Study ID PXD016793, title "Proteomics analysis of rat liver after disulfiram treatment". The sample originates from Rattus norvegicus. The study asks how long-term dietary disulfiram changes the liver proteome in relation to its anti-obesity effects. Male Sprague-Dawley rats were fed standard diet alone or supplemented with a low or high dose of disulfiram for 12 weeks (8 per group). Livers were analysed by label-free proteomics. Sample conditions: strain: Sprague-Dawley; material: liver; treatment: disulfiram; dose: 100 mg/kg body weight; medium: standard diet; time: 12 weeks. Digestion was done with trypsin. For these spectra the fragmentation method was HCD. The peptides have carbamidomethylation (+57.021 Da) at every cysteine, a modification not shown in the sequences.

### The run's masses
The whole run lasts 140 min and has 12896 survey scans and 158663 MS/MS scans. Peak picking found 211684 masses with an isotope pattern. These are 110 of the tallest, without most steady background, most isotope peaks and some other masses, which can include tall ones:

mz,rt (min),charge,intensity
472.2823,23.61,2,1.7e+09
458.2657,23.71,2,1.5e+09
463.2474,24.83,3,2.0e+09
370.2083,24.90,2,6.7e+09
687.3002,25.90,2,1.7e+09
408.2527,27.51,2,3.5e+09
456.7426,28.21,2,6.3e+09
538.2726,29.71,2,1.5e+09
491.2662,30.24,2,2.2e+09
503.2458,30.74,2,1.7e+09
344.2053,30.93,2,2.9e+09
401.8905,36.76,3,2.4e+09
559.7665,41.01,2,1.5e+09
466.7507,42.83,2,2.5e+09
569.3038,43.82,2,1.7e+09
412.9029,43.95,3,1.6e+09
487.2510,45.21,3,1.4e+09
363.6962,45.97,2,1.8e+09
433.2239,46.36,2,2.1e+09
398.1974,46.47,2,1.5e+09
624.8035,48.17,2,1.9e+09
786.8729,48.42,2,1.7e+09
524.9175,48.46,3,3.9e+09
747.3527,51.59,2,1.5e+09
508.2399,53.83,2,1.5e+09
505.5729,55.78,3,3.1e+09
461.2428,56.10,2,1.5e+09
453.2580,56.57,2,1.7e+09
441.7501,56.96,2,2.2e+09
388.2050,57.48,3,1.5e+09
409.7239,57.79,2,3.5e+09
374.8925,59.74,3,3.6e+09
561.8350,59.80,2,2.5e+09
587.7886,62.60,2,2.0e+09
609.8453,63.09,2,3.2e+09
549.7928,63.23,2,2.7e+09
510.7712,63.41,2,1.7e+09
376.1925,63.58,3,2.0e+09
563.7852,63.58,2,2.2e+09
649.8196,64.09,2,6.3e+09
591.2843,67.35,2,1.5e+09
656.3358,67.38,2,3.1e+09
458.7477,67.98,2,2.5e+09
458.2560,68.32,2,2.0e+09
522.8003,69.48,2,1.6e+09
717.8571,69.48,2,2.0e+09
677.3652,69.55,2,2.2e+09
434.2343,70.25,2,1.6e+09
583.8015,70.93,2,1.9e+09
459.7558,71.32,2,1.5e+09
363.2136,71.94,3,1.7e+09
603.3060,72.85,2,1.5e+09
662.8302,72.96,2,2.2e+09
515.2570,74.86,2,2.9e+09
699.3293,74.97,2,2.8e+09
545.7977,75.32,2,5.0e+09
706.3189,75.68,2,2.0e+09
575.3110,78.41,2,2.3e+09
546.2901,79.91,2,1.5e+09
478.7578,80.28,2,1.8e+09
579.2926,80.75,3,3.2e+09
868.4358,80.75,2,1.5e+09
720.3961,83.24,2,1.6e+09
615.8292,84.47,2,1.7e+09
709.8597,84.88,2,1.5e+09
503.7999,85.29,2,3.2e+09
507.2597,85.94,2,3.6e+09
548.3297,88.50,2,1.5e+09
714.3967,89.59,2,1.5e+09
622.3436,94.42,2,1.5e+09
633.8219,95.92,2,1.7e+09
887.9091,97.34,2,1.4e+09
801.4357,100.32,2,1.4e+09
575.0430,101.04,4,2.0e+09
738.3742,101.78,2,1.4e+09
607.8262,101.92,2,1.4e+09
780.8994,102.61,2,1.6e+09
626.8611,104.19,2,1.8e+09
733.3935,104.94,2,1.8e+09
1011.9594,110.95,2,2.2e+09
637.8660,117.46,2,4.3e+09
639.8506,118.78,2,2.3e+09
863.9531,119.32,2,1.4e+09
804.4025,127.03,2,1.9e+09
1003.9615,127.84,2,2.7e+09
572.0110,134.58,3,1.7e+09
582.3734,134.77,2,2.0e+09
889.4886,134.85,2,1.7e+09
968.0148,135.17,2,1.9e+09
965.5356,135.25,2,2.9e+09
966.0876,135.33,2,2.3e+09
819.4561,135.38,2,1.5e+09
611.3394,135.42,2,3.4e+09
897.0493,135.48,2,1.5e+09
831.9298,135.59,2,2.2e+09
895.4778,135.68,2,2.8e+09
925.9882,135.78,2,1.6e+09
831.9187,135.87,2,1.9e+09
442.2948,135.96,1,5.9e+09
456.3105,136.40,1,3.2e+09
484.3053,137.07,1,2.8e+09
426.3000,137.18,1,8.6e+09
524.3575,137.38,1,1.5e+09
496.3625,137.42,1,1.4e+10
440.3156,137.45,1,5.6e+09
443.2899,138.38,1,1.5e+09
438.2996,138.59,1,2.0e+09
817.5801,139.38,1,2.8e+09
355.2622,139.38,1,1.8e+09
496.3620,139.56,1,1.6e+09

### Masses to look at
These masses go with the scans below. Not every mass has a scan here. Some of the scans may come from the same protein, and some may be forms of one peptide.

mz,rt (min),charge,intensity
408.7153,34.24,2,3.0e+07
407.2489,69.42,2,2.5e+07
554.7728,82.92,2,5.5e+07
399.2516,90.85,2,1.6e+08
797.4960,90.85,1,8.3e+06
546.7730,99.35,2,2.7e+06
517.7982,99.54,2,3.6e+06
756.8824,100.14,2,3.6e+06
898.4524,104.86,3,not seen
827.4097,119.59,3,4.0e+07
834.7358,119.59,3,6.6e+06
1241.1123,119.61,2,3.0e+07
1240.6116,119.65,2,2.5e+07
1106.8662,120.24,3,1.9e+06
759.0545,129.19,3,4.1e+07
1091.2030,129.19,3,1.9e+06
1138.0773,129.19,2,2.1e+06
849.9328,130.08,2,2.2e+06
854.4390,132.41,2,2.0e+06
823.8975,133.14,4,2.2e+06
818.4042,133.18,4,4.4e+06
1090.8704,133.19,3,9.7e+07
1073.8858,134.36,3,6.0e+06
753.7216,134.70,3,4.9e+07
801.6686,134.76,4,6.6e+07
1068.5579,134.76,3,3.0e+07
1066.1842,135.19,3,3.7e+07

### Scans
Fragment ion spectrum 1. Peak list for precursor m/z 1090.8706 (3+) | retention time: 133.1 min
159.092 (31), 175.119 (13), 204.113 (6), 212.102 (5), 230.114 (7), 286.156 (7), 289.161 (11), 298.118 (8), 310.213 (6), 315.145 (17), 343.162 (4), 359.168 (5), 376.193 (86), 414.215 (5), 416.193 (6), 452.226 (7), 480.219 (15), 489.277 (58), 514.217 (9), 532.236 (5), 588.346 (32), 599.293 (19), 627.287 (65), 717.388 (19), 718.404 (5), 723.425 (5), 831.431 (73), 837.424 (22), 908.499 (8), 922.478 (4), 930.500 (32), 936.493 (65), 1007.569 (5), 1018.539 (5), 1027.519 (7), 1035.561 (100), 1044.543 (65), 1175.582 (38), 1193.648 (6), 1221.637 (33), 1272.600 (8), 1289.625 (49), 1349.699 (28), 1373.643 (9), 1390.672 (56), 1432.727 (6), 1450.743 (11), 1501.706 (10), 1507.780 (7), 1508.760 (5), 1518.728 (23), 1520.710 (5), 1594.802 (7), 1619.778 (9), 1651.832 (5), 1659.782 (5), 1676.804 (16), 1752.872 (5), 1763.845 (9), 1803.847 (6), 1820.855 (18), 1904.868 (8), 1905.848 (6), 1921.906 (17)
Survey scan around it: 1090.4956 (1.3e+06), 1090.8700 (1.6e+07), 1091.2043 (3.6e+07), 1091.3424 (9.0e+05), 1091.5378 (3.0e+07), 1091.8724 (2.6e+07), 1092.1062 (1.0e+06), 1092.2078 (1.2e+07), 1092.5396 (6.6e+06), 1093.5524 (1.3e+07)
Peak annotations:
1035.561 → b9
376.193 → y3
831.431 → y7
1044.543 → y9
627.287 → b5
936.493 → b8
489.277 → y4
1390.672 → y12
1289.625 → y11
1175.582 → y10
1221.637 → b10
588.346 → y5
930.500 → y8
159.092 → imm W
1349.699 → b11
1518.728 → y13
837.424 → b7
717.388 → y6
599.293 → a5
1820.855 → y17
315.145 → internal-WQ
1921.906 → y18
1676.804 → y15
480.219 → b4
175.119 → y1
289.161 → y2
1450.743 → b12
1501.706 → y13-17
1763.845 → y16
1373.643 → y12-17
1619.778 → y14
908.499 → a8
1904.868 → y18-17
1272.600 → y11-17
1594.802 → b14
286.156 → internal-VW
230.114 → internal-QT
1027.519 → y9-17
1507.780 → b13
452.226 → a4
1193.648 → a10
1432.727 → b12-18
416.193 → internal-WQT
310.213 → internal-PLV
1007.569 → a9
1651.832 → b15
212.102 → internal-QT-18
1752.872 → b16
414.215 → internal-VWQ
1018.539 → b9-17
359.168 → y3-17
1659.782 → y15-17
343.162 → b3
Plausible peptides:
* LNDHFPLVVWQTGSGTQTNMNVNEVISNR: 99%
Protein: Fumarate hydratase, mitochondrial (Fh, P14408)

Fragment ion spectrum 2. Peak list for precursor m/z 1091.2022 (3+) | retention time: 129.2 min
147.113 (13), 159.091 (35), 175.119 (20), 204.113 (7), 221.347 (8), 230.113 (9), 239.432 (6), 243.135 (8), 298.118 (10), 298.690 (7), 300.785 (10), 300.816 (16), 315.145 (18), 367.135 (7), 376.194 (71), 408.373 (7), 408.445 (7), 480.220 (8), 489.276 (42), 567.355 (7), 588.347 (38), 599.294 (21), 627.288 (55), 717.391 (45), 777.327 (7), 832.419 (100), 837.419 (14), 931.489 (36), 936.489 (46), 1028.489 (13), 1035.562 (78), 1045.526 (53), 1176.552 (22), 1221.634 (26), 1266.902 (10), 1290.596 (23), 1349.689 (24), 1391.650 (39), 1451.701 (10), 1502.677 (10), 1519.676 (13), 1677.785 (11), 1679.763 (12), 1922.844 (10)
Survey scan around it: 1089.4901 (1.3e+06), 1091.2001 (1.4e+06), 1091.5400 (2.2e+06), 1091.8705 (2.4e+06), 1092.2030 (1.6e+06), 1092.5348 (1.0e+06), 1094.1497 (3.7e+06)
Relative to scan 1, the neutral mass is about 0.99 Da heavier. Recurring here: that scan's b9, b10, b11, y1, y3, y4, y5 and y6. Moved by the same mass: scan 1's y7 to 832.419, y8 to 931.489, y9 to 1045.526, y10 to 1176.552, y11 to 1290.596.
Peak annotations:
832.419 → y7
1035.562 → b9
376.194 → y3
627.288 → b5
1045.526 → y9
936.489 → b8
717.391 → y6
489.276 → y4
1391.650 → y12
588.347 → y5
931.489 → y8
159.091 → imm W
1221.634 → b10
1349.689 → b11
1290.596 → y11
1176.552 → y10
599.294 → a5
175.119 → y1
315.145 → internal-WQ
837.419 → b7
1028.489 → y9-17
1677.785 → y15
1502.677 → y13-17
230.113 → internal-QT
480.220 → b4
367.135 → internal-NDH
Plausible peptides:
* LNDHFPLVVWQTGSGTQTNMNVN[Deamidated]EVISNR: 99%
Protein: Fumarate hydratase, mitochondrial (Fh, P14408)

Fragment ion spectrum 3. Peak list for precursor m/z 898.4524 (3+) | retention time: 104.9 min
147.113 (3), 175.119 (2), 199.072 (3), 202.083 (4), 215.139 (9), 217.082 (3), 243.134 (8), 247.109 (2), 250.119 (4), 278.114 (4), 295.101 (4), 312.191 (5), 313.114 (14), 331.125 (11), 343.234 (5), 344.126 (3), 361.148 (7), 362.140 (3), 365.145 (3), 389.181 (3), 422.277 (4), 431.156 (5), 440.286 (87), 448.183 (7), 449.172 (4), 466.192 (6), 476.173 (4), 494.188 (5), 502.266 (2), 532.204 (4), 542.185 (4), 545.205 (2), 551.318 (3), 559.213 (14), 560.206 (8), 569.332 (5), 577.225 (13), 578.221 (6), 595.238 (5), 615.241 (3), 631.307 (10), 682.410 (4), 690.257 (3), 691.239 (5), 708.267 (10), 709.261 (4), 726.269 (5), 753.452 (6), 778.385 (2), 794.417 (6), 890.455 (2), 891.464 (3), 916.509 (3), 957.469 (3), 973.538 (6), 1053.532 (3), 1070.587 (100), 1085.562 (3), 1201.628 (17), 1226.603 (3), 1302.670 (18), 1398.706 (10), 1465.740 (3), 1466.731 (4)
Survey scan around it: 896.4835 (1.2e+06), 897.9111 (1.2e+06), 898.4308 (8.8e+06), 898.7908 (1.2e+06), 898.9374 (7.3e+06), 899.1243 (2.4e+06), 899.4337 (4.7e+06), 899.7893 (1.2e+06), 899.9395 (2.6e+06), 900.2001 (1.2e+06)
Peak annotations:
1398.706 → y12
215.139 → a2
243.134 → b2
794.417 → y7
957.469 → y8
1085.562 → y9
175.119 → y1
Plausible peptides:
* IEYDTFGELKVPTDKYYGAQTVR: 90%
Protein: Fumarate hydratase, mitochondrial (Fh, P14408)
Probable second peptide in the scan: ESNYTMPGYALEPPVK, 2+, precursor 898.43. Ions: y1 147.113, b2 217.082, b3 331.125, y3 343.234, y4 440.286, b4 494.188, y5 569.332, b5 595.238, y6 682.410, y7 753.452, y8 916.509, y9 973.538, y10 1070.587, y11 1201.628, y12 1302.670, y13 1465.740

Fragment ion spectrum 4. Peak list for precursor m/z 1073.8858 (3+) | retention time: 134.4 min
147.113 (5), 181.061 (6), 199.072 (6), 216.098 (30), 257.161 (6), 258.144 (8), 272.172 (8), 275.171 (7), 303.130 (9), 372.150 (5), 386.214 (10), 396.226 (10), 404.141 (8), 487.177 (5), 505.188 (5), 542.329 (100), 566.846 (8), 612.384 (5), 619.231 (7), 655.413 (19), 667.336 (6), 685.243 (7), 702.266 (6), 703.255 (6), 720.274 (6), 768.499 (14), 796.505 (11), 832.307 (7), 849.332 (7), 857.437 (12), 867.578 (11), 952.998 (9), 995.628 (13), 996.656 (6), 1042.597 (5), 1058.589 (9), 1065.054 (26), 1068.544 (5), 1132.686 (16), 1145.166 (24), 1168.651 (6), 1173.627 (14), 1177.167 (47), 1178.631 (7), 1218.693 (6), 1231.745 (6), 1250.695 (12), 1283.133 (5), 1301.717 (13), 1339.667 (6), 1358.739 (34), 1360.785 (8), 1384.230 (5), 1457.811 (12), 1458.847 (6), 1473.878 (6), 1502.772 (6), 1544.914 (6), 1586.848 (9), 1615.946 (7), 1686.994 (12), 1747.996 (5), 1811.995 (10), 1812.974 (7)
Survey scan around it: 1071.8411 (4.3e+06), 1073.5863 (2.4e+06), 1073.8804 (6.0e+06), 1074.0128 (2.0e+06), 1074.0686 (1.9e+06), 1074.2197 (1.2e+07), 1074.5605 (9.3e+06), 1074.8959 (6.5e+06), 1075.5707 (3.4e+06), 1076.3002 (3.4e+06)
Peak annotations:
542.329 → y5
1177.167 → y22(2+)
1358.739 → y25(2+)
216.098 → b2
655.413 → y6
1132.686 → y10
768.499 → y7
995.628 → y9
1250.695 → y23(2+)
1686.994 → y16
867.578 → y8
396.226 → internal-PGLQ
303.130 → b3
258.144 → y2-17
404.141 → internal-SSND
566.846 → y10(2+)
1360.785 → y12
275.171 → y2
619.231 → b6
849.332 → b8-18
1615.946 → y15
720.274 → b7
1544.914 → y14
1231.745 → y11
257.161 → y2-18
1339.667 → b25(2+)
702.266 → b7-18
1168.651 → y22-17(2+)
703.255 → b7-17
199.072 → b2-17
1218.693 → y23-64(2+)
1502.772 → y28(2+)
1473.878 → y13
1283.133 → b24(2+)
372.150 → b4-18
147.113 → y1
1042.597 → y19(2+)
487.177 → b5-17
Plausible peptides:
* SQSSNDTFPTAM[Oxidation]HIAAALEVHQVLLPGLQK: 99%
Protein: Fumarate hydratase, mitochondrial (Fh, P14408)
Probable second peptide in the scan: EIGNFEVGKDFDALLINPR, 2+, precursor 1074.06. Ions: y2 272.172, y3 386.214, y5 612.384, y7 796.505, y10 1173.627, y11 1301.717, y13 1457.811, y14 1586.848

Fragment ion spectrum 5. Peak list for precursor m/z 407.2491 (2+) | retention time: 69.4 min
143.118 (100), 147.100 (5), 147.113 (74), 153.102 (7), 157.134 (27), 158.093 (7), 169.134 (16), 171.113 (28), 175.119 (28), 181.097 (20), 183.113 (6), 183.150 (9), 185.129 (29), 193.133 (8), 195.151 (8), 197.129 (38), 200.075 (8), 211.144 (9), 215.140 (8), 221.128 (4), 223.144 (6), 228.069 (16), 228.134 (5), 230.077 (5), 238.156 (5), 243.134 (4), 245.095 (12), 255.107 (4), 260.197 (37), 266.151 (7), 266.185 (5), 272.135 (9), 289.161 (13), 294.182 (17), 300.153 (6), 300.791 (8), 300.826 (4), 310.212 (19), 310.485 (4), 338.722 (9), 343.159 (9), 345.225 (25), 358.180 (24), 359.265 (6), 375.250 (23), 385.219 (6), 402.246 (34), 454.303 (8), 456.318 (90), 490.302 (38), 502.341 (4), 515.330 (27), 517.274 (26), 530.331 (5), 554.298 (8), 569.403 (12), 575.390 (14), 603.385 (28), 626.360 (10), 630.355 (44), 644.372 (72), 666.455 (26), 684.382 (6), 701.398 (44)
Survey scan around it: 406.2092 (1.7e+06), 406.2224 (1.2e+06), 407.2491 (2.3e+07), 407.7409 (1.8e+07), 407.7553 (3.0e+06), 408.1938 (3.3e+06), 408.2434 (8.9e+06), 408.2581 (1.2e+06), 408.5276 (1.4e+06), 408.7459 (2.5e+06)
Peak annotations:
456.318 → y4
147.113 → y1
490.302 → b5-64
260.197 → y2
603.385 → b6-64
666.455 → y6
358.180 → b3
375.250 → precursor-64(2+)
181.097 → b2-64
310.212 → internal-IPV
294.182 → b3-64
569.403 → y5
245.095 → b2
554.298 → b5
359.265 → y3
Plausible peptides:
* M[Oxidation]PIPVIK: 99%
Protein: Fumarate hydratase, mitochondrial (Fh, P14408)

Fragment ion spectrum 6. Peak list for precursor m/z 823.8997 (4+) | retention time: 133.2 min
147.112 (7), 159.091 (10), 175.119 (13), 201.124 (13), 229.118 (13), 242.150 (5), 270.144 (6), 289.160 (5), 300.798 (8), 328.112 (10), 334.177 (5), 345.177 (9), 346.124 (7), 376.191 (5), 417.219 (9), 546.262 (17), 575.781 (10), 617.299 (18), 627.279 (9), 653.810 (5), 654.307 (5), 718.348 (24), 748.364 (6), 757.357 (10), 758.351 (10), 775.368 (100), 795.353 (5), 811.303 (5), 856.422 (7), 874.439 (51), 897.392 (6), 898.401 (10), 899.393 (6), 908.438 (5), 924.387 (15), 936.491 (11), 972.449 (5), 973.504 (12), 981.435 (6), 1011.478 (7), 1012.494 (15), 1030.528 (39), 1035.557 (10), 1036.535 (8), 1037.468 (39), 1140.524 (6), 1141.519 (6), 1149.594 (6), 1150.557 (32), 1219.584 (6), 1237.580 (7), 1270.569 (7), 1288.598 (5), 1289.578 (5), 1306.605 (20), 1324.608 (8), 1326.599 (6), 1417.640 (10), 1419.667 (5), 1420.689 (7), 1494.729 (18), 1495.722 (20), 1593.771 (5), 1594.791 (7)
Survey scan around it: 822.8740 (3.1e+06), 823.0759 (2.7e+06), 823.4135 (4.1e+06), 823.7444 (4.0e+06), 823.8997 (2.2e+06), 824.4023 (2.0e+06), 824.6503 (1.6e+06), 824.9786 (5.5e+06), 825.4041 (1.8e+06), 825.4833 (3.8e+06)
Peak annotations:
175.119 → y1
936.491 → b8
159.091 → imm W
1035.557 → b9
627.279 → b5
1594.791 → b14
1219.584 → y22-18(2+)
289.160 → y2
376.191 → y3
972.449 → y18(2+)
Plausible peptides:
* LNDHFPLVVWQTGSGTQTNMNVNEVISNR + a sodium ion in place of a proton (+21.982 Da) (site open): 40%
Protein: Fumarate hydratase, mitochondrial (Fh, P14408), if the peptide is right

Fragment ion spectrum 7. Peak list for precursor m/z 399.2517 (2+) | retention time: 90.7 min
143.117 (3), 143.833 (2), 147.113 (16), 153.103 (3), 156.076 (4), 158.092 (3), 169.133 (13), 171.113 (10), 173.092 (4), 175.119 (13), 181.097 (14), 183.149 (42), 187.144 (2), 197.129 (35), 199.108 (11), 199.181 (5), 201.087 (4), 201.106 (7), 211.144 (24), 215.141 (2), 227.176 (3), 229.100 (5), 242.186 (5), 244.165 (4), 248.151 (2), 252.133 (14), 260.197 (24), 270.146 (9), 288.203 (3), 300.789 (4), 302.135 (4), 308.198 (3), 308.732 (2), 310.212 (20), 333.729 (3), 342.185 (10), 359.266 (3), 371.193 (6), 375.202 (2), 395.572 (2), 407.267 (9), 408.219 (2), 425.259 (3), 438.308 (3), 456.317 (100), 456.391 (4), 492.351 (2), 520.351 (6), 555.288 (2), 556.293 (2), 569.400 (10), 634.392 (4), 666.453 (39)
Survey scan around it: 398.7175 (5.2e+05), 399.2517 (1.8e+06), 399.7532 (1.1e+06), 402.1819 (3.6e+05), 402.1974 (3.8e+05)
Against scan 5, this peptide measures about 15.99 Da lighter. Recurring here: that scan's y1, y2, y3, y4, y5 and y6. Shifted by that mass: scan 5's b2 to 229.100, b3 to 342.185.
Peak annotations:
456.317 → y4
183.149 → internal-PI-28
666.453 → y6
197.129 → internal-PV
211.144 → internal-PI
260.197 → y2
310.212 → internal-IPV
147.113 → y1
169.133 → internal-PV-28
569.400 → y5
342.185 → b3
407.267 → internal-PIPV
201.106 → a2
520.351 → internal-PIPVI
242.186 → y2-18
229.100 → b2
359.266 → y3
333.729 → y6(2+)
308.198 → internal-PIP
438.308 → y4-18
Plausible peptides:
* MPIPVIK: 99%
Protein: Fumarate hydratase, mitochondrial (Fh, P14408)

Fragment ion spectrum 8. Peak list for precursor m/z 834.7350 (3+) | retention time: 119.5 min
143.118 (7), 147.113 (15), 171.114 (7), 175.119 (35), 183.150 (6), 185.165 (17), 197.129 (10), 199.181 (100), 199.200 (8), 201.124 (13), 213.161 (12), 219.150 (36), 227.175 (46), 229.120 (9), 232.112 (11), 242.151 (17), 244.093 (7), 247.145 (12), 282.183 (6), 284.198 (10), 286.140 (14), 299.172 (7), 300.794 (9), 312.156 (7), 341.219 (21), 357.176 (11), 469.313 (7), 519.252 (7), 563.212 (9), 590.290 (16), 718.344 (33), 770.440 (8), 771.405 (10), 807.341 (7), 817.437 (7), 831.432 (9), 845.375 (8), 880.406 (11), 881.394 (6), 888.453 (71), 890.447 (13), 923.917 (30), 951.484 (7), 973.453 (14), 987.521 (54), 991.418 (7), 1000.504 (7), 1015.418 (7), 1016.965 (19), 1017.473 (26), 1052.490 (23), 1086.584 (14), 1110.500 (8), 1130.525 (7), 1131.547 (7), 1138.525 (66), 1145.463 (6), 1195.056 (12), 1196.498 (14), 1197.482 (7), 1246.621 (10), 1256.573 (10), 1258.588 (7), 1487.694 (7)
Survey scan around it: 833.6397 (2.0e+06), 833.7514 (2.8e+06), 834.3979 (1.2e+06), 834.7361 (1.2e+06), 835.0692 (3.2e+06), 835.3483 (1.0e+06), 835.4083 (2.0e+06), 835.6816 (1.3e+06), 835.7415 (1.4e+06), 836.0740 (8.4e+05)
Peak annotations:
199.181 → a2
888.453 → y8
1138.525 → y21(2+)
987.521 → y9
227.175 → b2
175.119 → y1
718.344 → y6
923.917 → y16(2+)
1017.473 → y18(2+) isotope
1052.490 → y19(2+)
1016.965 → y18(2+)
242.151 → internal-IQ
590.290 → y5
286.140 → internal-LGD
1086.584 → y10
973.453 → y17(2+)
1195.056 → y22(2+)
880.406 → y15(2+)
357.176 → internal-LGDA
1246.621 → y11
1256.573 → b12
284.198 → b3
831.432 → y7
171.114 → internal-LG
244.093 → internal-GDA
143.118 → internal-LG-28
299.172 → internal-GIQ
519.252 → y4
Plausible peptides:
* LLGDASVSFTENCVVGIQANTER and a sodium ion in place of a proton (+21.982 Da), position not fixed by the fragments: 90%
Protein: Fumarate hydratase, mitochondrial (Fh, P14408)

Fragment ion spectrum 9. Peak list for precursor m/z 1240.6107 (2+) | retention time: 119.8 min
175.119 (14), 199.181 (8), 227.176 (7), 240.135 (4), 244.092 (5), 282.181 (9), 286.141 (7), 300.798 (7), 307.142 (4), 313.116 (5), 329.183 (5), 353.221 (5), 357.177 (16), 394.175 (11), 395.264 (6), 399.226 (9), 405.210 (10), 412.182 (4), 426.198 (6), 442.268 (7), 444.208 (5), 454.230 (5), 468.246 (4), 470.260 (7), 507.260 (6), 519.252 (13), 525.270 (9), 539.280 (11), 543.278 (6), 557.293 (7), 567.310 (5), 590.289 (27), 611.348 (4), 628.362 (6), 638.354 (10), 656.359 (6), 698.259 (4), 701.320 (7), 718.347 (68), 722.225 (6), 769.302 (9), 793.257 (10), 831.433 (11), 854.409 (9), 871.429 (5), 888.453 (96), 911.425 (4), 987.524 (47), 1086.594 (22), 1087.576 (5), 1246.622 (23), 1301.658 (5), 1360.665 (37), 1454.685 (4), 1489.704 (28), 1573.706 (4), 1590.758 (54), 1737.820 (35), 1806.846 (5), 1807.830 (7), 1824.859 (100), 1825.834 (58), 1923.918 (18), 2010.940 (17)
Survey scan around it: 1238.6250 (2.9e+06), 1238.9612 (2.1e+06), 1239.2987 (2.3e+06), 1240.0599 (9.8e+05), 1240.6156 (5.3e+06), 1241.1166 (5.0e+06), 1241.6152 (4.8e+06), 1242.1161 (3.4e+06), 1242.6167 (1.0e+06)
Compared with scan 8, the neutral mass is about 21.98 Da lighter. Shared peaks include that scan's y4, y5, y6, y7, y8, y9, y10 and y11.
Peak annotations:
1824.859 → y16
888.453 → y8
718.347 → y6
1590.758 → y14
987.524 → y9
1360.665 → y12
1737.820 → y15
1489.704 → y13
590.289 → y5
1246.622 → y11
1086.594 → y10
1923.918 → y17
2010.940 → y18
357.177 → internal-LGDA
175.119 → y1
519.252 → y4
831.433 → y7
539.280 → b6-18
405.210 → y3
638.354 → b7-18
399.226 → b4
199.181 → a2
701.320 → y6-17
557.293 → b6
442.268 → a5
227.176 → b2
286.141 → internal-LGD
1807.830 → y16-17
470.260 → b5
628.362 → a7
656.359 → b7
1806.846 → y16-18
871.429 → y8-17
244.092 → internal-EN
Plausible peptides:
* LLGDASVSFTENCVVGIQANTER: 99%
Protein: Fumarate hydratase, mitochondrial (Fh, P14408)

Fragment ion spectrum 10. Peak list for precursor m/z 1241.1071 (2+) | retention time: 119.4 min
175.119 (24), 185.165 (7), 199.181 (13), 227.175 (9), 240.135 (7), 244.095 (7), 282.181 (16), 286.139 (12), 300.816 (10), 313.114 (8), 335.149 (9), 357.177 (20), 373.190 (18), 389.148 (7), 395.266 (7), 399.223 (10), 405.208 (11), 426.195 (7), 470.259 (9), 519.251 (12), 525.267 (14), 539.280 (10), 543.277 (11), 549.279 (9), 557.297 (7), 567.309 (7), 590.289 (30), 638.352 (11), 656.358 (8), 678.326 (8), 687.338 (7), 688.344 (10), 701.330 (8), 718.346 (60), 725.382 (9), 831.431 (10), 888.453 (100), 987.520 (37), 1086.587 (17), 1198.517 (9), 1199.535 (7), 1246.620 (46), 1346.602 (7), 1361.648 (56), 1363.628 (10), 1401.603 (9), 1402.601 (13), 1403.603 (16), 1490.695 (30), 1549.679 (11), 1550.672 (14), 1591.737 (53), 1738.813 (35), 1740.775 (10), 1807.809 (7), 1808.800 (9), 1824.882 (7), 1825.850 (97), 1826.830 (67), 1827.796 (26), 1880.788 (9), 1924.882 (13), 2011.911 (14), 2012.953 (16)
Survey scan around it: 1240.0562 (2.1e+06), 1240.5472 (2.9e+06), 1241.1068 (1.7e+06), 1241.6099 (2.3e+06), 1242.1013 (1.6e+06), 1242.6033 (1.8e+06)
Relative to scan 9, the neutral mass is about 0.99 Da heavier. The peaks in common include that scan's y4, y5, y6, y7, y8, y9, y10 and y11. Moved by the same mass: that scan's y12 to 1361.648, y13 to 1490.695, y14 to 1591.737, y15 to 1738.813, y16 to 1825.850.
Peak annotations:
888.453 → y8
1825.850 → y16
718.346 → y6
1361.648 → y12
1591.737 → y14
1246.620 → y11
987.520 → y9
1738.813 → y15
1490.695 → y13
590.289 → y5
175.119 → y1
357.177 → internal-LGDA
1086.587 → y10
199.181 → a2
286.139 → internal-LGD
519.251 → y4
405.208 → y3
638.352 → b7-18
399.223 → b4
831.431 → y7
539.280 → b6-18
1808.800 → y16-17
227.175 → b2
725.382 → b8-18
470.259 → b5
656.358 → b7
244.095 → internal-GDA
1807.809 → y16-18
557.297 → b6
Plausible peptides:
* LLGDASVSFTEN[Deamidated]CVVGIQANTER: 99%
Protein: Fumarate hydratase, mitochondrial (Fh, P14408)

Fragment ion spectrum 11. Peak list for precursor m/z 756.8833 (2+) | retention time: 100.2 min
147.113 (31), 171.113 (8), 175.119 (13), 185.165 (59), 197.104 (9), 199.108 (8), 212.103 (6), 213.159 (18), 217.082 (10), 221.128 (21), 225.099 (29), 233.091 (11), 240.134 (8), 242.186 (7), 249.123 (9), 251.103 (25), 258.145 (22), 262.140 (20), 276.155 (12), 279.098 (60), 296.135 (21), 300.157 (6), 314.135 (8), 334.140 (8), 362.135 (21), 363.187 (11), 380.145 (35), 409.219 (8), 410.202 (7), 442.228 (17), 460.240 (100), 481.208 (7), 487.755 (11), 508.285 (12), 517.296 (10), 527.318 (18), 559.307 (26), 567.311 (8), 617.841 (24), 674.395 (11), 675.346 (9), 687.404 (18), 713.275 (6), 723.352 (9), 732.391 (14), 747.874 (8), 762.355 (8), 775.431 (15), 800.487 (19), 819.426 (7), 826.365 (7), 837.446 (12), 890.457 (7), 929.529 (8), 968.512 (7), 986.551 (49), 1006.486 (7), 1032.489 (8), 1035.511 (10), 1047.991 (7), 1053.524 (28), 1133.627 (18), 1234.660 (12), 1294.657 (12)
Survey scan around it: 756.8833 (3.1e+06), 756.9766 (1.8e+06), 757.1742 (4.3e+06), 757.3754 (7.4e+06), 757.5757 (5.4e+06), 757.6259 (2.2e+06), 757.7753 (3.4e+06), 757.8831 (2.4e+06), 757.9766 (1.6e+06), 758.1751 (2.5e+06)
Peak annotations:
460.240 → y4
279.098 → b2
986.551 → y9
380.145 → b3
147.113 → y1
1053.524 → b9
559.307 → y5
251.103 → a2
617.841 → y11(2+)
221.128 → internal-TF-28
362.135 → b3-18
262.140 → y2
800.487 → y7
1133.627 → y10
687.404 → y6
442.228 → y4-18
1234.660 → y11
363.187 → y3
217.082 → internal-DT
1035.511 → b9-18
249.123 → internal-TF
675.346 → y12(2+)
199.108 → internal-PT
929.529 → y8
747.874 → precursor-18(2+)
314.135 → internal-PTD
171.113 → internal-PT-28
567.311 → y10(2+)
334.140 → internal-FGE
242.186 → internal-LK
826.365 → b7
713.275 → b6
300.157 → internal-GEL
Plausible peptides:
* YDTFGELKVPTDK: 99%
Protein: Fumarate hydratase, mitochondrial (Fh, P14408)

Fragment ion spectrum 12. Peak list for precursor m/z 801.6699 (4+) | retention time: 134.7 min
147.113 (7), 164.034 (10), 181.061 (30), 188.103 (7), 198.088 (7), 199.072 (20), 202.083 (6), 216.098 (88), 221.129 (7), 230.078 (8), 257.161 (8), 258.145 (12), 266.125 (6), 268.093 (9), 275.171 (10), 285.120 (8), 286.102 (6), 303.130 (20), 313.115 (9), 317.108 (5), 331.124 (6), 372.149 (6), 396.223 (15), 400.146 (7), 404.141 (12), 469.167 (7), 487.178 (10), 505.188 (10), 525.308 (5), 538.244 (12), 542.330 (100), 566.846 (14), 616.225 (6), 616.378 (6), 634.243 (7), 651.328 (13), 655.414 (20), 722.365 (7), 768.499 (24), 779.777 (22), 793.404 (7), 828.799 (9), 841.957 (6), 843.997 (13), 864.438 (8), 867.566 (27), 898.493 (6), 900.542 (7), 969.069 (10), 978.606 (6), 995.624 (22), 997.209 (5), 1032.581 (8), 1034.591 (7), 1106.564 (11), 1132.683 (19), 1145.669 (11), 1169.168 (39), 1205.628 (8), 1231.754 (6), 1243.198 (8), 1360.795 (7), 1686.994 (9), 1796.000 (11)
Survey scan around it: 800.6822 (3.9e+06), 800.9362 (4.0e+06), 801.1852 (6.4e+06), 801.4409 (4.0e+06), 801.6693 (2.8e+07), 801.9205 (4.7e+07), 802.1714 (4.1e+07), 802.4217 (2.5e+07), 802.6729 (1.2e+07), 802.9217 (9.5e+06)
Against scan 4, the neutral mass is about 15.99 Da lighter. Recurring here: scan 4's y7, y8, y9, y10, y10(2+), y11, y12 and y16. Shifted by that mass, divided by the ion's charge: that scan's y19(2+) to 1034.591, y22(2+) to 1169.168.
Peak annotations:
542.330 → y5
216.098 → b2
1169.168 → y22(2+)
867.566 → y8
768.499 → y7
995.624 → y9
779.777 → y22(3+)
655.414 → y6
199.072 → b2-17
303.130 → b3
1132.683 → y10
396.223 → internal-PGLQ
566.846 → y10(2+)
651.328 → internal-PTAMHI
843.997 → y16(2+)
258.145 → y2-17
538.244 → internal-PTAMH
404.141 → internal-SSND
275.171 → y2
969.069 → y18(2+)
487.178 → b5-17
828.799 → y23(3+)
1686.994 → y16
313.115 → internal-NDT-18
257.161 → y2-18
285.120 → b3-18
230.078 → internal-ND
147.113 → y1
198.088 → b2-18
1360.795 → y12
188.103 → a2
900.542 → y17(2+)
1034.591 → y19(2+)
286.102 → b3-17
616.378 → y11(2+)
1231.754 → y11
978.606 → y9-17
372.149 → b4-18
331.124 → internal-NDT
202.083 → internal-SN
266.125 → internal-HQ
317.108 → internal-SND
525.308 → y5-17
Plausible peptides:
* SQSSNDTFPTAMHIAAALEVHQVLLPGLQK: 99%
Protein: Fumarate hydratase, mitochondrial (Fh, P14408)

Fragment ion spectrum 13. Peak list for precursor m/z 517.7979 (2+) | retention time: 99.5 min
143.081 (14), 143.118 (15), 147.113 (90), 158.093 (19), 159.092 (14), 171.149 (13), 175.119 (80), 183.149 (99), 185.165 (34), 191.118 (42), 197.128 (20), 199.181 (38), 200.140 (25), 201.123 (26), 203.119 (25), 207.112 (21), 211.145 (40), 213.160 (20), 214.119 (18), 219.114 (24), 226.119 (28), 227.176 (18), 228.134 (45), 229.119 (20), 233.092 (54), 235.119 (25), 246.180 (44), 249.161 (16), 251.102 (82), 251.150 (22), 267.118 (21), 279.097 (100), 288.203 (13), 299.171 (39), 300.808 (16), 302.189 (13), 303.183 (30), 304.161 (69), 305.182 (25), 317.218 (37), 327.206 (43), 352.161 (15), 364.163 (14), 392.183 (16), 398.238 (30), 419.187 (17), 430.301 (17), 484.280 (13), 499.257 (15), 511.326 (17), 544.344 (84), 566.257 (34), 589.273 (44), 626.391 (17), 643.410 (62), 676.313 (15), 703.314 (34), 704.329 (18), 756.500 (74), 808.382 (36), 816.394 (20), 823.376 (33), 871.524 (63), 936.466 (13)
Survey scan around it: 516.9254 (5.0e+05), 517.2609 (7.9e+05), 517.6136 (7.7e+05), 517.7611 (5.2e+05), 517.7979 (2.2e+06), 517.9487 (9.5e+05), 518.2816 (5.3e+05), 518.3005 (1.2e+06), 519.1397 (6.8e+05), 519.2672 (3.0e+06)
Peak annotations:
279.097 → b2
147.113 → y1
544.344 → y5
251.102 → a2
756.500 → y7
871.524 → y8
643.410 → y6
246.180 → y2
299.171 → internal-NLA
317.218 → y3
398.238 → internal-VNLA
430.301 → y4
626.391 → y6-17
392.183 → b3
Plausible peptides:
* YDLVNLAVK: 99%
Protein: Metalloreductase STEAP3 (Steap3, Q5RKL5)

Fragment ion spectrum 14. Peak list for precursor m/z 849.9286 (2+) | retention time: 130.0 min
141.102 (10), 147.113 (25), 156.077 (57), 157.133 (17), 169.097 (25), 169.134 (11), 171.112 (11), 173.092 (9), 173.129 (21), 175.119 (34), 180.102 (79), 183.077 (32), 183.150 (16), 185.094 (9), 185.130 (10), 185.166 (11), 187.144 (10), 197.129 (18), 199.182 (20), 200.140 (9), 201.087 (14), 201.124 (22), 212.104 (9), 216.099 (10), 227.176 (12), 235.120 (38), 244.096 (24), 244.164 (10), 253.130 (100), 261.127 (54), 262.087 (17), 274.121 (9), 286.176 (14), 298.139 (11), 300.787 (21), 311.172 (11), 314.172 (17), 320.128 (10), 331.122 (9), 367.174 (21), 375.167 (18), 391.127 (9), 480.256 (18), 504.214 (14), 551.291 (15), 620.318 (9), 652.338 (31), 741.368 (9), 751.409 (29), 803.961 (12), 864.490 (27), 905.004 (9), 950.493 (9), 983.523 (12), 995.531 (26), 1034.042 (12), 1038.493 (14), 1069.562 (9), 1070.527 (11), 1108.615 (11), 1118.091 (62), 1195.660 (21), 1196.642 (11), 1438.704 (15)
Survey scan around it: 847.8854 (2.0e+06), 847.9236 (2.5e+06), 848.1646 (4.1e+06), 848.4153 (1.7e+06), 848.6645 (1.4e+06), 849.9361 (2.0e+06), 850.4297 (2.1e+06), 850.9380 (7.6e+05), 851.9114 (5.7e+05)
Peak annotations:
253.130 → y2
156.077 → y1
261.127 → b2
235.120 → y2-18
652.338 → y6
751.409 → y7
864.490 → y8
995.531 → y9
367.174 → y3
1195.660 → y11
197.129 → b2-64
480.256 → y4
375.167 → b3
551.291 → y5
504.214 → b4
286.176 → internal-TAL
983.523 → b9-64
1108.615 → y10
311.172 → b3-64
391.127 → internal-M[Oxidation]NE
331.122 → internal-NES
Plausible peptides:
* LM[Oxidation]NESLMLVTALNPH: 99%
Protein: Fumarate hydratase, mitochondrial (Fh, P14408)

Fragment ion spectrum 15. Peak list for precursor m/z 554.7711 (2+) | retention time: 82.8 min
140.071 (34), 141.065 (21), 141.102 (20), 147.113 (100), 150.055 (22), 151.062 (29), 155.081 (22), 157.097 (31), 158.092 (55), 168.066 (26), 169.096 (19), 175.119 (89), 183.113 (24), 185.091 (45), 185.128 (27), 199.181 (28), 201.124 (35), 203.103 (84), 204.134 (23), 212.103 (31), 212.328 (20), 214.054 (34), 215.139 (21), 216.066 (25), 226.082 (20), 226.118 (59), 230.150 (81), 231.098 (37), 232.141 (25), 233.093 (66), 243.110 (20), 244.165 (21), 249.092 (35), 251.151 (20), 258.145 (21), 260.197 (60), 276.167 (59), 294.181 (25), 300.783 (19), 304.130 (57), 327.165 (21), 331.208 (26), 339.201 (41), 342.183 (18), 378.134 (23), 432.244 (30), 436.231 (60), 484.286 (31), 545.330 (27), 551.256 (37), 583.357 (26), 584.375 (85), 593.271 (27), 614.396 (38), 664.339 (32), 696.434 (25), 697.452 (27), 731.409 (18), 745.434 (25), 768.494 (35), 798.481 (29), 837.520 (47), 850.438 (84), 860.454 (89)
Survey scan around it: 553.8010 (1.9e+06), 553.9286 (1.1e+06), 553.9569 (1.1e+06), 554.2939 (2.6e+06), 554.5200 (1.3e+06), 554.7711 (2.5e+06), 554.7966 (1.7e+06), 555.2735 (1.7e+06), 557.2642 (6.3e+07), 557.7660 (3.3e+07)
Peak annotations:
147.113 → y1
860.454 → y7
260.197 → y2
185.091 → b2-64
249.092 → b2
432.244 → y4
545.330 → y5
378.134 → b3
731.409 → y6
Plausible peptides:
* TM[Oxidation]EWIGDIK: 99%
Protein: Ig-like domain-containing protein (A0ABK0LH71)

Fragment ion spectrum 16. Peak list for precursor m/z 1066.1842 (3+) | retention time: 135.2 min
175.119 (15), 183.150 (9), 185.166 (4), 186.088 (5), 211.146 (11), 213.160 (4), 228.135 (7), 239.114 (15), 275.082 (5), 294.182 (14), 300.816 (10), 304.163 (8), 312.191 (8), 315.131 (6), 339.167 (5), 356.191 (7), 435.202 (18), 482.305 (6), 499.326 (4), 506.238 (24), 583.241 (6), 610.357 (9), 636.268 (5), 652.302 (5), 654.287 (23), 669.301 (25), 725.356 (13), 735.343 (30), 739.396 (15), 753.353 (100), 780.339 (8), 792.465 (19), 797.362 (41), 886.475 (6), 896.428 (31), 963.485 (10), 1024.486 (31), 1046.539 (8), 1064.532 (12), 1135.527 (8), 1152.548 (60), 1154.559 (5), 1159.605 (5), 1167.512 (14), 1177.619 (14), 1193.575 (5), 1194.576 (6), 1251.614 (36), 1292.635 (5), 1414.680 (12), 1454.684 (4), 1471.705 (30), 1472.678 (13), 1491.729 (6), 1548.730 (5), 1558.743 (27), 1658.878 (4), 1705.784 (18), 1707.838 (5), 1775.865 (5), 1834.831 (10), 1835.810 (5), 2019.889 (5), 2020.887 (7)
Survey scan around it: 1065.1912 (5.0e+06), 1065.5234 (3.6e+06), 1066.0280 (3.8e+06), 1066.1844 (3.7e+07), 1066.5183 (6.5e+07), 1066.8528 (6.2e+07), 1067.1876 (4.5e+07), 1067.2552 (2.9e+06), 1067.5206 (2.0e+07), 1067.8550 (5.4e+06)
Peak annotations:
753.353 → b7
1152.548 → y9
797.362 → y6
1251.614 → y10
1024.486 → y8
896.428 → y7
735.343 → b7-18
1471.705 → y12
1558.743 → y13
669.301 → y5
506.238 → y4
654.287 → b6
1705.784 → y14
435.202 → y3
175.119 → y1
239.114 → b2
1177.619 → b11
294.182 → internal-PLT-18
725.356 → a7
1064.532 → b10
1414.680 → y11
211.146 → internal-PL
1834.831 → y15
963.485 → b9
183.150 → internal-PL-28
610.357 → internal-PLTLGQ
312.191 → internal-PLT
1046.539 → b10-18
1135.527 → y9-17
304.163 → y2
780.339 → y6-17
2020.887 → y17 isotope
356.191 → internal-VQQ
228.135 → internal-VQ
583.241 → b5
315.131 → internal-QDA
1491.729 → b14
636.268 → b6-18
1159.605 → b11-18
1707.838 → b16-18
2019.889 → y17
186.088 → internal-GQ
1454.684 → y12-17
Plausible peptides:
* THTQDAVPLTLGQEFSGYVQQVQYAMER: 99%
Protein: Fumarate hydratase, mitochondrial (Fh, P14408)

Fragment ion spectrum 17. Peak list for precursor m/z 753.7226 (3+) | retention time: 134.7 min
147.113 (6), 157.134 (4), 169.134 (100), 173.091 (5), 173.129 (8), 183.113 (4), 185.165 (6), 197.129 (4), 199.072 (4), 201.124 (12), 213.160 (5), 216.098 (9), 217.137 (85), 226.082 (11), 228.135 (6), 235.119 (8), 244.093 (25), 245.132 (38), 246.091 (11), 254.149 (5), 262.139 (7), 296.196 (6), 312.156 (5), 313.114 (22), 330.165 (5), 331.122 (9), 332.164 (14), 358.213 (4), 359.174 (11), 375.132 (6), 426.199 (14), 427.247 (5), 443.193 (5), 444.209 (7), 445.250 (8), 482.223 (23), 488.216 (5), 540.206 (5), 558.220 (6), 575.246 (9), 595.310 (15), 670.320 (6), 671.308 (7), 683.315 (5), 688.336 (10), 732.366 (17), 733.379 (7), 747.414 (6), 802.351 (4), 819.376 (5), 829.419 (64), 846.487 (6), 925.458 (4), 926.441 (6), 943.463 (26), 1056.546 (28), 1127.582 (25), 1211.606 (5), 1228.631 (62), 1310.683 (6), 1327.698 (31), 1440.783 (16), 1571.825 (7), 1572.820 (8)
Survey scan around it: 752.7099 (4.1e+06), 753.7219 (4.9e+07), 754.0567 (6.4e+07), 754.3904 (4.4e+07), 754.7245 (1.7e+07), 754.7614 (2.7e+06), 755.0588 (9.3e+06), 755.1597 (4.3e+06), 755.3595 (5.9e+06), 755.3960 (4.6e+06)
Peak annotations:
217.137 → a2
829.419 → y7
1228.631 → y11
245.132 → b2
1327.698 → y12
1056.546 → y9
943.463 → y8
244.093 → internal-NE
1127.582 → y10
482.223 → y4
313.114 → internal-NES-18
732.366 → y6
1440.783 → y13
595.310 → y5
332.164 → internal-SLM
201.124 → internal-SL
246.091 → internal-MN
359.174 → b3
226.082 → internal-NE-18
688.336 → b6
216.098 → internal-NE-28
331.122 → internal-NES
575.246 → b5
235.119 → internal-PH
445.250 → internal-SLML
173.129 → internal-SL-28
1572.820 → y14 isotope
444.209 → internal-NESL
262.139 → y2
1571.825 → y14
671.308 → b6-17
926.441 → y8-17
558.220 → b5-17
1310.683 → y12-17
228.135 → internal-LN
670.320 → b6-18
185.165 → internal-LV-28
147.113 → y1
375.132 → internal-MNE
330.165 → internal-ESL
683.315 → internal-PHIGYD
173.091 → internal-TA
488.216 → b4
819.376 → b7
1211.606 → y11-17
312.156 → internal-ESL-18
213.160 → internal-LV
358.213 → internal-LML
183.113 → internal-SL-18
802.351 → b7-17
925.458 → y8-18
Plausible peptides:
* LMNESLMLVTALNPHIGYDK: 99%
Protein: Fumarate hydratase, mitochondrial (Fh, P14408)

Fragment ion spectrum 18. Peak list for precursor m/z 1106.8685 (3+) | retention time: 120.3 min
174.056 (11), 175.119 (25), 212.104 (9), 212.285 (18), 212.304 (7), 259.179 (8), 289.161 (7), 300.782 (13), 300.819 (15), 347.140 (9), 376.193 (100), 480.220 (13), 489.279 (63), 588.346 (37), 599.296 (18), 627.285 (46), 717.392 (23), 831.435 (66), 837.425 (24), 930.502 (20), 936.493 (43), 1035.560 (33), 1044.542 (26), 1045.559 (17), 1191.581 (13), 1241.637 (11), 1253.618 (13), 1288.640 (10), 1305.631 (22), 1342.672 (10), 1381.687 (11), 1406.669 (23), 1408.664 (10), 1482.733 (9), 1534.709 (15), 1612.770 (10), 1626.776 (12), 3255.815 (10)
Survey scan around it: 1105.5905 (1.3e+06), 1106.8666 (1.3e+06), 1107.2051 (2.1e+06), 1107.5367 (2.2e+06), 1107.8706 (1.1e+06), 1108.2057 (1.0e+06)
Compared with scan 1, the neutral mass is about 47.99 Da heavier. The peaks in common include that scan's y2, y3, y4, y5, y6, y7, y8 and y9.
Peak annotations:
376.193 → y3
831.435 → y7
489.279 → y4
627.285 → b5
936.493 → b8
588.346 → y5
1035.560 → b9
1044.542 → y9
175.119 → y1
837.425 → b7
717.392 → y6
1406.669 → y12
1305.631 → y11
930.502 → y8
599.296 → a5
1534.709 → y13
1253.618 → b10
480.220 → b4
1191.581 → y10
1626.776 → b14
1381.687 → b11
1342.672 → y12-64
1482.733 → b12
289.161 → y2
Plausible peptides:
* LNDHFPLVVW[Dioxidation]QTGSGTQTNM[Oxidation]NVNEVISNR: 90%
Protein: Fumarate hydratase, mitochondrial (Fh, P14408)

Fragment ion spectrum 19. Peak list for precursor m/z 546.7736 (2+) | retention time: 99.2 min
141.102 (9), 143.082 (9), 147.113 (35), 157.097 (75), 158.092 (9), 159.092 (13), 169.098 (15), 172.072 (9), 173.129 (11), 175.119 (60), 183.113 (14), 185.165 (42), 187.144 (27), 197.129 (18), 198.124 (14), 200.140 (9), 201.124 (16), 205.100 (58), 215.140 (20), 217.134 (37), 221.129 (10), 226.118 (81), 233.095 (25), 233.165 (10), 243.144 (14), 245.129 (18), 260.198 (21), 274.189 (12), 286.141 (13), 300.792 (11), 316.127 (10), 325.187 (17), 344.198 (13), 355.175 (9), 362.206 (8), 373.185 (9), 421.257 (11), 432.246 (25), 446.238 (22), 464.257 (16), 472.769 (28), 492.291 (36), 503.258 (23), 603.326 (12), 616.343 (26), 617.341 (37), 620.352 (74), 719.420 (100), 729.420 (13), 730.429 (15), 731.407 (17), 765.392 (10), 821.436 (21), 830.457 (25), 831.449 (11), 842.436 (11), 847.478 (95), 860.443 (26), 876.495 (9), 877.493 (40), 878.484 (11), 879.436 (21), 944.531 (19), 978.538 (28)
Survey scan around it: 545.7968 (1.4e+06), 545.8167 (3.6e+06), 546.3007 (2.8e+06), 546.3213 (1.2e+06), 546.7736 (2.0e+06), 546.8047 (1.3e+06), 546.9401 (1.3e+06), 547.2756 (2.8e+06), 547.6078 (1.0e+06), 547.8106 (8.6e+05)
Relative to scan 15, this peptide measures about 16.00 Da lighter. The peaks in common include that scan's y1, y2, y4, y6 and y7. Shifted by that mass: scan 15's b2 to 233.095.
Peak annotations:
205.100 → a2
147.113 → y1
860.443 → y7
233.095 → b2
432.246 → y4
260.198 → y2
731.407 → y6
159.092 → imm W
842.436 → y7-18
Plausible peptides:
* TMEWIGDIK: 90%
Protein: Ig-like domain-containing protein (A0ABK0LH71)
Probable second peptide in the scan: FPQVQAFVR, 2+, precursor 546.31. Ions: y1 175.119, b2 245.129, y2 274.189, b3 373.185, y3 421.257, y4 492.291, y5 620.352, y6 719.420, y7 847.478, y8 944.531

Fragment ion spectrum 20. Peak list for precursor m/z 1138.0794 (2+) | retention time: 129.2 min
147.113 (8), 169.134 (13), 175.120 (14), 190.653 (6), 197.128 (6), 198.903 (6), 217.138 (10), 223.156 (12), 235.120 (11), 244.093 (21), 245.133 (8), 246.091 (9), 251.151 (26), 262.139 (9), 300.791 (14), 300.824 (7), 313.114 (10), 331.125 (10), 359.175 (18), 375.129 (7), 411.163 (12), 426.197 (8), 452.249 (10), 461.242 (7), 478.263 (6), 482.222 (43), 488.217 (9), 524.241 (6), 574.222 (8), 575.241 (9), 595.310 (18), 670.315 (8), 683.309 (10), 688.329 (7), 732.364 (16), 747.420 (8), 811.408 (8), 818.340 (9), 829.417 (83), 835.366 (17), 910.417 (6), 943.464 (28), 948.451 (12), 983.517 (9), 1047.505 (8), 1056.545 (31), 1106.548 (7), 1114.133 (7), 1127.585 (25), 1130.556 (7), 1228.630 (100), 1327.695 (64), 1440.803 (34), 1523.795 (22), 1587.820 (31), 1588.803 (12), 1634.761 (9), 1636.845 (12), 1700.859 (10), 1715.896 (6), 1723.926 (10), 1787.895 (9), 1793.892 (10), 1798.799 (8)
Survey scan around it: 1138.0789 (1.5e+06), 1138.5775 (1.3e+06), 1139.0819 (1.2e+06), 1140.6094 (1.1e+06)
Against scan 17, the neutral mass is about 16.00 Da heavier. Shared peaks include that scan's y6, y7, y8, y9, y10, y11, y12 and y13. Moved by the same mass: that scan's b7 to 835.366, y14 to 1587.820.
Peak annotations:
1228.630 → y11
829.417 → y7
1327.695 → y12
482.222 → y4
1440.803 → y13
1587.820 → y14
1056.545 → y9
943.464 → y8
251.151 → internal-HI
1127.585 → y10
244.093 → internal-NE
359.175 → b3
595.310 → y5
835.366 → b7
732.364 → y6
223.156 → internal-HI-28
948.451 → b8
235.120 → internal-PH
313.114 → internal-NES-18
1723.926 → y16-64
331.125 → internal-NES
217.138 → a2
683.309 → internal-PHIGYD
262.139 → y2
818.340 → b7-17
983.517 → b9-64
488.217 → b4
246.091 → internal-MN
575.241 → b5
147.113 → y1
1047.505 → b9
811.408 → y7-18
245.133 → b2
670.315 → b6-18
461.242 → internal-SLM[Oxidation]L
1130.556 → b10-18
688.329 → b6
Plausible peptides:
* LMNESLM[Oxidation]LVTALNPHIGYDK: 99%
Protein: Fumarate hydratase, mitochondrial (Fh, P14408)

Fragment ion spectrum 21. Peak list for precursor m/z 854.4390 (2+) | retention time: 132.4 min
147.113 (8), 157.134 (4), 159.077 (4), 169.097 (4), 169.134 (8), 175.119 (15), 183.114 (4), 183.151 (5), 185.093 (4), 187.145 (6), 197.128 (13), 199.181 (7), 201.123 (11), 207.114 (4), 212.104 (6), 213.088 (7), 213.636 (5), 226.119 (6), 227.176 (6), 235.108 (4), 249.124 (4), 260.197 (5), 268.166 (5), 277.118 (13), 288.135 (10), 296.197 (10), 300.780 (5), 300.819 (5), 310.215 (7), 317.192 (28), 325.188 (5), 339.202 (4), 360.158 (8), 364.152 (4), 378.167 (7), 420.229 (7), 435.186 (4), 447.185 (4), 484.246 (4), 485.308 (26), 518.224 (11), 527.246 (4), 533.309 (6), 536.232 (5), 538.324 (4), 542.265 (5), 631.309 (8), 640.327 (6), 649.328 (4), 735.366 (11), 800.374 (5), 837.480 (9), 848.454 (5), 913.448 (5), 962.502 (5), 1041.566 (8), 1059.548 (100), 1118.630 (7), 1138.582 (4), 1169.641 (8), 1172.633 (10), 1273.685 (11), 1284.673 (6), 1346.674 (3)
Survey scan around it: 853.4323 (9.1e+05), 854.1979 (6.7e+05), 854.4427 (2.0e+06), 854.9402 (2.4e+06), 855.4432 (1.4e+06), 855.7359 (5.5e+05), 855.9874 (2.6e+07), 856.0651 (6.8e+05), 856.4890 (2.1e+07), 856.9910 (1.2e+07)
Peak annotations:
1059.548 → y9
1273.685 → y11
735.366 → y6
518.224 → b5-18
1172.633 → y10
288.135 → b3-18
631.309 → b6-18
147.113 → y1
360.158 → internal-FET-18
378.167 → internal-FET
420.229 → y3
640.327 → internal-PNISDL
533.309 → y4
536.232 → b5
962.502 → y8
260.197 → y2
848.454 → y7
325.188 → internal-LPN
527.246 → internal-PNISD
649.328 → b6
435.186 → b4
159.077 → b2
364.152 → internal-SFE
Plausible peptides:
* ASFETLPNISDLCLK: 99%
Protein: Mitochondrial fission regulator 1-like (Mtfr1l, Q5XII9)

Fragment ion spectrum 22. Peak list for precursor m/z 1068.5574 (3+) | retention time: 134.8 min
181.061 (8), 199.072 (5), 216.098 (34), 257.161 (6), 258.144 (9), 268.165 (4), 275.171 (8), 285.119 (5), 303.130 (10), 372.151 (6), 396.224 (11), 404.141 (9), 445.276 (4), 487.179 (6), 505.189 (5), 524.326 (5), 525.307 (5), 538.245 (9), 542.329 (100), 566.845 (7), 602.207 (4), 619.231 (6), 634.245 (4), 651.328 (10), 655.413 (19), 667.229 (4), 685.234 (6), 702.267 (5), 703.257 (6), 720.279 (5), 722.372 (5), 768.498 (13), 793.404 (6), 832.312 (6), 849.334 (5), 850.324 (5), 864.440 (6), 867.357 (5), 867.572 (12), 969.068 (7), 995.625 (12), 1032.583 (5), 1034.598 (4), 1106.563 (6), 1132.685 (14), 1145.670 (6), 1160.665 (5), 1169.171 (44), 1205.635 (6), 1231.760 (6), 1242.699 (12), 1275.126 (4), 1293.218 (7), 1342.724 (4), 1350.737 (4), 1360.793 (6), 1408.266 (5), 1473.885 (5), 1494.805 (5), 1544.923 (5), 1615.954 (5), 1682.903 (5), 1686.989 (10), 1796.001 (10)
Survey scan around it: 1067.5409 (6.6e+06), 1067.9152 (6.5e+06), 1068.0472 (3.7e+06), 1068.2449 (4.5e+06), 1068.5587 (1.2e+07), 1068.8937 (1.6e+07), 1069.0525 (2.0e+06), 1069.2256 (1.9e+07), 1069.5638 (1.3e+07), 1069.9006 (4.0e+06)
The same neutral mass as scan 12, at another charge and at about the same time. The peaks in common include that scan's y10, y10(2+), y11, y12, y16, y18(2+), y19(2+) and y22(2+).
Peak annotations:
542.329 → y5
1169.171 → y22(2+)
216.098 → b2
655.413 → y6
1132.685 → y10
768.498 → y7
867.572 → y8
995.625 → y9
1242.699 → y23(2+)
396.224 → internal-PGLQ
1686.989 → y16
651.328 → internal-PTAMHI
303.130 → b3
404.141 → internal-SSND
538.245 → internal-PTAMH
258.144 → y2-17
275.171 → y2
566.845 → y10(2+)
1293.218 → y24(2+)
969.068 → y18(2+)
1360.793 → y12
619.231 → b6
1231.760 → y11
703.257 → b7-17
257.161 → y2-18
372.151 → b4-18
487.179 → b5-17
1473.885 → y13
199.072 → b2-17
849.334 → b8-18
850.324 → b8-17
867.357 → b8
1544.923 → y14
1615.954 → y15
285.119 → b3-18
720.279 → b7
702.267 → b7-18
525.307 → y5-17
445.276 → y4
1275.126 → b24(2+)
268.165 → internal-LPG
1034.598 → y19(2+)
1350.737 → y25(2+)
602.207 → b6-17
Plausible peptides:
* SQSSNDTFPTAMHIAAALEVHQVLLPGLQK: 99%
Protein: Fumarate hydratase, mitochondrial (Fh, P14408)

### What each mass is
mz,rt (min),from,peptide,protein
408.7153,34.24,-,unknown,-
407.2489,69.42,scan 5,M[Oxidation]PIPVIK,Fh
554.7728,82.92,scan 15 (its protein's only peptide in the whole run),TM[Oxidation]EWIGDIK,Ig-like domain-containing protein (A0ABK0LH71) (rests on one peptide)
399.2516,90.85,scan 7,MPIPVIK,Fh
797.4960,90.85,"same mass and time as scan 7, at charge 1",MPIPVIK,Fh
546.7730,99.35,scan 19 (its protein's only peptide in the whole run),TMEWIGDIK,Ig-like domain-containing protein (A0ABK0LH71) (rests on one peptide)
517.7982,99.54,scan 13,YDLVNLAVK,Steap3
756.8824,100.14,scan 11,YDTFGELKVPTDK,Fh
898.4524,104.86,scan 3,IEYDTFGELKVPTDKYYGAQTVR,Fh
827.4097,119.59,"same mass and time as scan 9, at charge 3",LLGDASVSFTENCVVGIQANTER,Fh
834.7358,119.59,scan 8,LLGDASVSFTENCVVGIQANTER with a sodium ion in place of a proton (+21.982 Da) (unlocalised),Fh
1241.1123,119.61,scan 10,LLGDASVSFTEN[Deamidated]CVVGIQANTER,Fh
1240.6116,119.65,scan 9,LLGDASVSFTENCVVGIQANTER,Fh
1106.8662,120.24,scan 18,LNDHFPLVVW[Dioxidation]QTGSGTQTNM[Oxidation]NVNEVISNR,Fh
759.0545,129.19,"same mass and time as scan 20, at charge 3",LMNESLM[Oxidation]LVTALNPHIGYDK,Fh
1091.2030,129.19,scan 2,LNDHFPLVVWQTGSGTQTNMNVN[Deamidated]EVISNR,Fh
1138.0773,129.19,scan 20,LMNESLM[Oxidation]LVTALNPHIGYDK,Fh
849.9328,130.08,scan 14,LM[Oxidation]NESLMLVTALNPH,Fh
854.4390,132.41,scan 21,ASFETLPNISDLCLK,Mtfr1l
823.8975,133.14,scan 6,"LNDHFPLVVWQTGSGTQTNMNVNEVISNR plus a sodium ion in place of a proton (+21.982 Da), site not determined (only a guess)","Fh, if the peptide is right"
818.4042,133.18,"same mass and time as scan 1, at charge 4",LNDHFPLVVWQTGSGTQTNMNVNEVISNR,Fh
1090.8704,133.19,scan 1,LNDHFPLVVWQTGSGTQTNMNVNEVISNR,Fh
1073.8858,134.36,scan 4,SQSSNDTFPTAM[Oxidation]HIAAALEVHQVLLPGLQK,Fh
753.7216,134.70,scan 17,LMNESLMLVTALNPHIGYDK,Fh
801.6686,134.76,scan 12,SQSSNDTFPTAMHIAAALEVHQVLLPGLQK,Fh
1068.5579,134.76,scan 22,SQSSNDTFPTAMHIAAALEVHQVLLPGLQK,Fh
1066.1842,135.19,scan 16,THTQDAVPLTLGQEFSGYVQQVQYAMER,Fh

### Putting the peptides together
- Scans 1, 2, 3, 4, 5, 7, 8, 9, 10, 11, 12, 14, 16, 17, 18, 20 and 22: 9 peptides of Fumarate hydratase, mitochondrial (Fh, P14408). These scans cover residues 49-71, 85-91, 129-157, 181-210, 231-258, 419-441 and 445-464 of its 507 residues. Scan 6 may belong here too.